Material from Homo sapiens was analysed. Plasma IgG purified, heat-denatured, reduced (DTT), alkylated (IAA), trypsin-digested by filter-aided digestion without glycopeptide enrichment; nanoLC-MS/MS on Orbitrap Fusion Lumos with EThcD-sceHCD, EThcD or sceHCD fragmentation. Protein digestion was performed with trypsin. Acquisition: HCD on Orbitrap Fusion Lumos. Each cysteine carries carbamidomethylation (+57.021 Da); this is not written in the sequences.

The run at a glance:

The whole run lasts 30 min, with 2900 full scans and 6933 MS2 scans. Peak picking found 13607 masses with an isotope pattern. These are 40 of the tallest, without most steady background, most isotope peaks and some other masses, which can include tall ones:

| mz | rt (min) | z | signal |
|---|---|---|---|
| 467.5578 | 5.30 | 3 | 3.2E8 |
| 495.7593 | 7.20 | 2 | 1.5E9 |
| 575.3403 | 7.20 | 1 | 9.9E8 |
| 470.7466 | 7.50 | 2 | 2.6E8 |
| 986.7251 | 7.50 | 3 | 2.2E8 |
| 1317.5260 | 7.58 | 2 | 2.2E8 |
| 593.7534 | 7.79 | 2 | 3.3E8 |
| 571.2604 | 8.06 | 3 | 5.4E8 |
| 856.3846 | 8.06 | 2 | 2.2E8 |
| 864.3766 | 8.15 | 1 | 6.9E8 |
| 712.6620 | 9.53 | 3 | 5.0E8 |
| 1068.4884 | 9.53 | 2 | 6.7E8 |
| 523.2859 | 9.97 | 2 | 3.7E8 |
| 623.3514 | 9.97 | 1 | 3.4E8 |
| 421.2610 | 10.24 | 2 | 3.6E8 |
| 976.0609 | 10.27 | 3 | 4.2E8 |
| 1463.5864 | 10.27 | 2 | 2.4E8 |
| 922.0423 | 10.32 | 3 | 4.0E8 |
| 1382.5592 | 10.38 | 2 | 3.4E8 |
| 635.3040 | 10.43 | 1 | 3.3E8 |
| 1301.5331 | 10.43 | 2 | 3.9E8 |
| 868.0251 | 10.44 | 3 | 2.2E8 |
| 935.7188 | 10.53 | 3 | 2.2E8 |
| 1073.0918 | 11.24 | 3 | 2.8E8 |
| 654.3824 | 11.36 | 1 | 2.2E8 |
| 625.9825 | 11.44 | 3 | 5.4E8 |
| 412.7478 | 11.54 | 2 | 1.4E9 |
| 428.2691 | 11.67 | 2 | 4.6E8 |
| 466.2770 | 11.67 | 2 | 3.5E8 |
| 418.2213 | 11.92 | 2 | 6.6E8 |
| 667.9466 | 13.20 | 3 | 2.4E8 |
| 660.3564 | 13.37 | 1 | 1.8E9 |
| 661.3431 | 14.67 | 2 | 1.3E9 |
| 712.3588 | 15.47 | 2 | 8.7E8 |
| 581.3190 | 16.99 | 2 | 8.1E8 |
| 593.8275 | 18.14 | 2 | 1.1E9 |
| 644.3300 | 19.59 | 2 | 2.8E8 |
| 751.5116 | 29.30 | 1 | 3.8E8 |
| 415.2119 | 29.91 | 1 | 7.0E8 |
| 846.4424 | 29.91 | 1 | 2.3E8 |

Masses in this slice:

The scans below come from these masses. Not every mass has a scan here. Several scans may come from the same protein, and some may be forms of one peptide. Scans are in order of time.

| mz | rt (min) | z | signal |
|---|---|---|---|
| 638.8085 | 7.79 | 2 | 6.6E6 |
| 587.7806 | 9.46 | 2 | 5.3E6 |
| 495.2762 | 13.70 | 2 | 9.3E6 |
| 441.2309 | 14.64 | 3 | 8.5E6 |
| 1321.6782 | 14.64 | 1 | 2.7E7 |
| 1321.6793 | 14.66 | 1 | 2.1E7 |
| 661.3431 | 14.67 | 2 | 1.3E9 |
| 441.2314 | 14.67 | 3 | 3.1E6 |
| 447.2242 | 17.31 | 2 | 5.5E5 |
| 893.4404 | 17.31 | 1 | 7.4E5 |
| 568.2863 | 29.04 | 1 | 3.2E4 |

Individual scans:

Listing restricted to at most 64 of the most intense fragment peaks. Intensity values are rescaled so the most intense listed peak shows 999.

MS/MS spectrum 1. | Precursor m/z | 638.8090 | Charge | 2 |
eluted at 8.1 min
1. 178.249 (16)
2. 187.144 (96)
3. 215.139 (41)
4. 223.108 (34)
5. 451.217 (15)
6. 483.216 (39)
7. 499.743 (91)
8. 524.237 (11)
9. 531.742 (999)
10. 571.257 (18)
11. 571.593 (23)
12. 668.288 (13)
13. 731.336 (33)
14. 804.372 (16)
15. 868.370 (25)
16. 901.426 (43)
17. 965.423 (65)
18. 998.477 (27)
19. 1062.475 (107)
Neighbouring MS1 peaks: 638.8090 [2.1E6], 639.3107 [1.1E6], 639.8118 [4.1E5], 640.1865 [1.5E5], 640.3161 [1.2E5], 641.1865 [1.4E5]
Peptide: TLPPSQEEM(ox)TK
Estimated probability: 90%
Source protein: Immunoglobulin heavy constant gamma 4 (IGHG4, P01861)
Peak assignments:
- 187.14: a2
- 215.14: b2
- 451.22: y8-CH4SO++
- 483.22: y8++
- 499.74: y9-CH4SO++
- 524.24: y4
- 531.74: y9++
- 668.29: internal PPSQEE
- 804.37: y7-CH4SO
- 868.37: y7
- 901.43: y8-CH4SO
- 965.42: y8
- 998.48: y9-CH4SO
- 1062.48: y9

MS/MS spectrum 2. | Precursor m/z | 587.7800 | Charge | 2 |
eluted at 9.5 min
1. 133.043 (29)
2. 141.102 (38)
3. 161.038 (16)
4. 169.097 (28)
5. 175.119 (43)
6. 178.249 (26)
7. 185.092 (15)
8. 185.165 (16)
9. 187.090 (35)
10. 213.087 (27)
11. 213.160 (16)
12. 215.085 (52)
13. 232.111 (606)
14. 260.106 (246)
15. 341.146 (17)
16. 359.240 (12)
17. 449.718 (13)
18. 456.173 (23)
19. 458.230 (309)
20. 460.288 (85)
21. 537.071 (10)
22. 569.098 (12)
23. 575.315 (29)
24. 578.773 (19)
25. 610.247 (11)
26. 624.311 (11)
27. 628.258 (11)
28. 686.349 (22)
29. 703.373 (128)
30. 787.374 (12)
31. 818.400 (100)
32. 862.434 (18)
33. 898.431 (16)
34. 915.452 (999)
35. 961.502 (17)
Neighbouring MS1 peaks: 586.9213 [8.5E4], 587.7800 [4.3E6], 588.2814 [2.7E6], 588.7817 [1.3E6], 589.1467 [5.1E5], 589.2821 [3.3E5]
Peptide: CVPDQDTAIR
Estimated probability: 99%
Source protein: Immunoglobulin heavy constant mu (IGHM, P01871) (or a close relative)
Peak assignments:
- 133.04: a1
- 175.12: y1
- 185.09: internal PD-CO
- 213.09: internal PD
- 232.11: a2
- 260.11: b2
- 341.15: internal PDQ
- 359.24: y3
- 449.72: y8-NH3++
- 456.17: internal PDQD
- 458.23: y8++
- 460.29: y4
- 575.32: y5
- 578.77: precursor-H2O++
- 628.26: internal PDQDTA
- 686.35: y6-NH3
- 703.37: y6
- 818.40: y7
- 898.43: y8-NH3
- 915.45: y8

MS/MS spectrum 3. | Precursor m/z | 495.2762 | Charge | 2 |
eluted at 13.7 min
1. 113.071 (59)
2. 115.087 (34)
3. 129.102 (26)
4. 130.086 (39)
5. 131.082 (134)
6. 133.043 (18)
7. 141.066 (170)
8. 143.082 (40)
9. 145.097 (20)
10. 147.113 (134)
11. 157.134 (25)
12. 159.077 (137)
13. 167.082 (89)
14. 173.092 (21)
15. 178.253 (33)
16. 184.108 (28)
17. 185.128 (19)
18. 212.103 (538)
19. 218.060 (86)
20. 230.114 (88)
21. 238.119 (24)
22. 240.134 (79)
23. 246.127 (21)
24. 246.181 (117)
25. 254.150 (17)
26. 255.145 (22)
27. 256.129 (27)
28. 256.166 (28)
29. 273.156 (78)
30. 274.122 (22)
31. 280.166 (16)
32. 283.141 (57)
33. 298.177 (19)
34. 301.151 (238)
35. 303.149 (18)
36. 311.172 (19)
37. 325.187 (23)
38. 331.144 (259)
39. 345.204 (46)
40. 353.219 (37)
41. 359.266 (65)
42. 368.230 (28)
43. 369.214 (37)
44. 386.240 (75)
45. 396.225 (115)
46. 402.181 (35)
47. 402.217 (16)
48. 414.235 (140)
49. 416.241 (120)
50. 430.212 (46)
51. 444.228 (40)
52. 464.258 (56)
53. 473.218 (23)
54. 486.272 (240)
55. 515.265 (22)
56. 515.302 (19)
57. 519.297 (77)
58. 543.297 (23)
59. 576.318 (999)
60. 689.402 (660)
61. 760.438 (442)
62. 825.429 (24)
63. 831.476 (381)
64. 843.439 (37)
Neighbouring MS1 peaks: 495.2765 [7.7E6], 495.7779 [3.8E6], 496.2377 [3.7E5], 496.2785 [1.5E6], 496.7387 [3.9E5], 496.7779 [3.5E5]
Peptide: GTAALGCLVK
Estimated probability: 99%
Source protein: Immunoglobulin gamma-1 heavy chain (P0DOX5) (or a close relative)
Peak assignments:
- 115.09: internal AA-CO
- 129.10: y1-H2O
- 130.09: y1-NH3
- 131.08: a2
- 133.04: immonium C(cam)
- 141.07: b2-H2O
- 143.08: internal AA
- 145.10: internal TA-CO
- 147.11: y1
- 157.13: internal AL-CO
- 159.08: b2
- 173.09: internal TA
- 185.13: internal AL
- 212.10: b3-H2O
- 218.06: internal GC
- 230.11: b3
- 246.13: internal CL-CO
- 246.18: y2
- 256.17: internal AAL
- 273.16: a4
- 274.12: internal CL
- 283.14: b4-H2O
- 301.15: b4
- 331.14: internal LGC
- 345.20: y6++
- 359.27: y3
- 386.24: a5
- 396.23: b5-H2O
- 402.18: internal ALGC
- 414.24: b5
- 416.24: y8++
- 430.21: internal GCLV
- 444.23: internal LGCL
- 486.27: precursor-H2O++
- 519.30: y4
- 576.32: y5
- 689.40: y6
- 760.44: y7
- 825.43: b9-H2O
- 831.48: y8
- 843.44: b9

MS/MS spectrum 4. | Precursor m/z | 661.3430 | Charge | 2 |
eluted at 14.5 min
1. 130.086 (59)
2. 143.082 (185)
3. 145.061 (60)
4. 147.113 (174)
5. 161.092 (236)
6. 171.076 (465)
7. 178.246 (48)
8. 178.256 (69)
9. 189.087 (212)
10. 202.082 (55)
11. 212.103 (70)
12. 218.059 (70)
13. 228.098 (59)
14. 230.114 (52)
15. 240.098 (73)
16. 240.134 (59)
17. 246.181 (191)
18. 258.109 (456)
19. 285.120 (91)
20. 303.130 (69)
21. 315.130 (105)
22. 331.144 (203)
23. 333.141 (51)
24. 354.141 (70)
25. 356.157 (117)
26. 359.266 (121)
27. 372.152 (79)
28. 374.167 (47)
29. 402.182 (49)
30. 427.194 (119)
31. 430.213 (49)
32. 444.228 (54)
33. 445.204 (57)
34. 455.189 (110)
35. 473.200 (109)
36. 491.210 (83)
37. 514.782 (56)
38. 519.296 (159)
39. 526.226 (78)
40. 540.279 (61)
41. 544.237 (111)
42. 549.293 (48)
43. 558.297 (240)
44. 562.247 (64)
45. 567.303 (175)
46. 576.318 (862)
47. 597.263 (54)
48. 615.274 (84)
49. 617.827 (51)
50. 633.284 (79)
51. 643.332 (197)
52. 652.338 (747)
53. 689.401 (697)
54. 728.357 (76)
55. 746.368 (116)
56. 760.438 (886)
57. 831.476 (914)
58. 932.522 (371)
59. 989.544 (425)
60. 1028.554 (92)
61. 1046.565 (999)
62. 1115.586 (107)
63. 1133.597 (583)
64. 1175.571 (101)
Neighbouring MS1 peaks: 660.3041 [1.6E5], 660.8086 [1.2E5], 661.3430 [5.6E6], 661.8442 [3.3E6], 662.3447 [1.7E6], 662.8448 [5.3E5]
Against scan 3, this peptide measures about 332.13 Da heavier. The peaks in common include scan 3's y1, y2, y3, y4, y5, y6, y7 and y8. Moved by the same mass: that scan's b2 to 491.21 (b6 here), b3 to 562.25 (b7 here), b4 to 633.28 (b8 here), b5 to 746.37 (b9 here), b9 to 1175.57 (b13 here).
Peptide: STSGGTAALGCLVK
Estimated probability: 99%
Source protein: Immunoglobulin gamma-1 heavy chain (P0DOX5) (or a close relative)
Peak assignments:
- 130.09: y1-NH3
- 143.08: internal AA
- 145.06: internal SG
- 147.11: y1
- 161.09: a2
- 171.08: b2-H2O
- 189.09: b2
- 202.08: internal SGG
- 212.10: internal GTA-H2O
- 218.06: internal GC
- 230.11: internal GTA
- 246.18: y2
- 258.11: b3-H2O
- 303.13: internal TSGG
- 315.13: b4-H2O
- 331.14: internal LGC
- 333.14: b4
- 359.27: y3
- 372.15: b5-H2O
- 402.18: internal ALGC
- 430.21: internal GCLV
- 444.23: internal LGCL
- 473.20: b6-H2O
- 491.21: b6
- 514.78: y11-H2O++
- 519.30: y4
- 544.24: b7-H2O
- 558.30: y12-H2O++
- 562.25: b7
- 567.30: y12++
- 576.32: y5
- 615.27: b8-H2O
- 617.83: y13++
- 633.28: b8
- 652.34: precursor-H2O++
- 689.40: y6
- 728.36: b9-H2O
- 746.37: b9
- 760.44: y7
- 831.48: y8
- 932.52: y9
- 989.54: y10
- 1028.55: y11-H2O
- 1046.57: y11
- 1115.59: y12-H2O
- 1133.60: y12
- 1175.57: b13

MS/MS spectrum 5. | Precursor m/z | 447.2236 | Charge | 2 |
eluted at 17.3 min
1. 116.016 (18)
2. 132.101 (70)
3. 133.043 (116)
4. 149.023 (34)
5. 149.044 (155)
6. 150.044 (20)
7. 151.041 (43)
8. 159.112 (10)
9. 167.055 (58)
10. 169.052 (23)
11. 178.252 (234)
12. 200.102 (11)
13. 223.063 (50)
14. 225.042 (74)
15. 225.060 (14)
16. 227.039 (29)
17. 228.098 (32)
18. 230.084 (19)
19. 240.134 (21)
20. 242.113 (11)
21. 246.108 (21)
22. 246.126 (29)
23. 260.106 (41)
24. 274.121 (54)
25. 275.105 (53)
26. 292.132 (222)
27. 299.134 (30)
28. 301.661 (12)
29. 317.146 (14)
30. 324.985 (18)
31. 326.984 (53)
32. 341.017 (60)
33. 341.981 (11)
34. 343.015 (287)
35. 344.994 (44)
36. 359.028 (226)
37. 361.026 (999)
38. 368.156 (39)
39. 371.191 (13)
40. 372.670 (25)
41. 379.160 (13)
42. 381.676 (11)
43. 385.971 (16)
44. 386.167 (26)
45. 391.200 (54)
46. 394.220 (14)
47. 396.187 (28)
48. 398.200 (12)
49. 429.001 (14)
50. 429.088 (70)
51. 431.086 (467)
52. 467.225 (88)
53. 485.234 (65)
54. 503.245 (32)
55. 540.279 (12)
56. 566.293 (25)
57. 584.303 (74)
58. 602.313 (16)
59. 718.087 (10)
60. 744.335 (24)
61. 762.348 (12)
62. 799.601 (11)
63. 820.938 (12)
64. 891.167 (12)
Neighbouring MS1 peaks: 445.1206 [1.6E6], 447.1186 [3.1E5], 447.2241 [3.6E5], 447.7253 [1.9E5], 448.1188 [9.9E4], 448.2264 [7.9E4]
Peptide: SGTASVVCL
Estimated probability: 99%
Source protein: Immunoglobulin kappa light chain (P0DOX7) (or a close relative)
Peak assignments:
- 132.10: y1
- 133.04: immonium C(cam)
- 228.10: b3-H2O
- 246.11: b3
- 274.12: y2-H2O
- 292.13: y2
- 299.13: b4-H2O
- 317.15: b4
- 386.17: b5-H2O
- 391.20: y3
- 485.23: b6-H2O
- 503.25: b6
- 584.30: b7-H2O
- 602.31: b7
- 744.34: b8-H2O
- 762.35: b8

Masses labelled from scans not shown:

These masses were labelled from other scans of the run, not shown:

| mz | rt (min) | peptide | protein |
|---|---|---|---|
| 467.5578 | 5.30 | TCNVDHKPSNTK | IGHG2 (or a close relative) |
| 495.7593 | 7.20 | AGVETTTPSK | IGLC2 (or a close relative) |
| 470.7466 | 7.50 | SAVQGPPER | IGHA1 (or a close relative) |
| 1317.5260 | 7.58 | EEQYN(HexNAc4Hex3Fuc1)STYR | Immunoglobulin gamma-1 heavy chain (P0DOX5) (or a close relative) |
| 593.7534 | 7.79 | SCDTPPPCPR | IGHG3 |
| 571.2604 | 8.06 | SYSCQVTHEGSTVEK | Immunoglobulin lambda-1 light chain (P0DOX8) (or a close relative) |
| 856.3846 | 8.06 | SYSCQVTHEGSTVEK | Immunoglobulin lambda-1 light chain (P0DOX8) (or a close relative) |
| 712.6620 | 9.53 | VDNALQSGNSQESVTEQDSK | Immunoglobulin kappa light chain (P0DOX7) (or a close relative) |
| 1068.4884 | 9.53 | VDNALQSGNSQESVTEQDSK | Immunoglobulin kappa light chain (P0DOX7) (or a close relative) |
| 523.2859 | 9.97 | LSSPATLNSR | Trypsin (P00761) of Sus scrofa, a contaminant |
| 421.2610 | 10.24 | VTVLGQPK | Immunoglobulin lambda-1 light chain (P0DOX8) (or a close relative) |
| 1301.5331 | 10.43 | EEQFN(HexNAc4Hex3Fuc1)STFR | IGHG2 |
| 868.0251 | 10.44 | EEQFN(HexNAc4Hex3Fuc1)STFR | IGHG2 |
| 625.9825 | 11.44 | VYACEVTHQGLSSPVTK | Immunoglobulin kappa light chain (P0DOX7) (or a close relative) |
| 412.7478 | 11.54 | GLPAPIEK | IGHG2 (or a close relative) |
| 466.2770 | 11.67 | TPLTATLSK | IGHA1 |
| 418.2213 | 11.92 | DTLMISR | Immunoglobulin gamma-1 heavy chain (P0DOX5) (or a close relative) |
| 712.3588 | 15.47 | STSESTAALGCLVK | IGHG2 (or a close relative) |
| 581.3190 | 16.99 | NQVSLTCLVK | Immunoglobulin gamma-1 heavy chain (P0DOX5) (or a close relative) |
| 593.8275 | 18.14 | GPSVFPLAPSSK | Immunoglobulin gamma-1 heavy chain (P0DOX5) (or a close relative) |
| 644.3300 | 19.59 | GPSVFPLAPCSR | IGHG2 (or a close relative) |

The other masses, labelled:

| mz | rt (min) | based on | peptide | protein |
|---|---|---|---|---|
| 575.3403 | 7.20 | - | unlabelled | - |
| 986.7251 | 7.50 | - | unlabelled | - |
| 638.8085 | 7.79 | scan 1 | TLPPSQEEM(ox)TK | IGHG4 |
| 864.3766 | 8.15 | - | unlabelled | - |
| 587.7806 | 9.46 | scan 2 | CVPDQDTAIR | IGHM (or a close relative) |
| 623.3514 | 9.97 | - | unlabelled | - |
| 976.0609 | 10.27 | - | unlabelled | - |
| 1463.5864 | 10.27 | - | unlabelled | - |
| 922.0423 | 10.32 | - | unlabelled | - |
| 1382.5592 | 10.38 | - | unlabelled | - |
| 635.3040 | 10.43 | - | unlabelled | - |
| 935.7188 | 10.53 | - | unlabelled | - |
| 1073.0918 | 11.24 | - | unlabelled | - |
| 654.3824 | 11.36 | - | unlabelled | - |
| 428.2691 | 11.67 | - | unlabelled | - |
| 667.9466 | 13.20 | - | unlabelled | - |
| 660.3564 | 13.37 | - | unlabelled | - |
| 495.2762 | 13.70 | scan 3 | GTAALGCLVK | Immunoglobulin gamma-1 heavy chain (P0DOX5) (or a close relative) |
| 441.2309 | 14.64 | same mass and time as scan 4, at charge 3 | STSGGTAALGCLVK | Immunoglobulin gamma-1 heavy chain (P0DOX5) (or a close relative) |
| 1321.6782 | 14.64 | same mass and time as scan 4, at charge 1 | STSGGTAALGCLVK | Immunoglobulin gamma-1 heavy chain (P0DOX5) (or a close relative) |
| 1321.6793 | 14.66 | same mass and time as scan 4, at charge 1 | STSGGTAALGCLVK | Immunoglobulin gamma-1 heavy chain (P0DOX5) (or a close relative) |
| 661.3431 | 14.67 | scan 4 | STSGGTAALGCLVK | Immunoglobulin gamma-1 heavy chain (P0DOX5) (or a close relative) |
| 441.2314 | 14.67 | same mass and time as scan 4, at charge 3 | STSGGTAALGCLVK | Immunoglobulin gamma-1 heavy chain (P0DOX5) (or a close relative) |
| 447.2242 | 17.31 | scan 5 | SGTASVVCL | Immunoglobulin kappa light chain (P0DOX7) (or a close relative) |
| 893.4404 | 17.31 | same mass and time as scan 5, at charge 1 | SGTASVVCL | Immunoglobulin kappa light chain (P0DOX7) (or a close relative) |
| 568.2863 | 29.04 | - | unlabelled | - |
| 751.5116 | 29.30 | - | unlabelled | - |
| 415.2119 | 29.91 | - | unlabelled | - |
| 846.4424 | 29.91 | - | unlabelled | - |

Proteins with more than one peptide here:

- Scans 3 and 4: 2 peptides of Immunoglobulin gamma-1 heavy chain (P0DOX5). These scans cover residues 136-149 of its 449 residues. Each could also come from a close relative.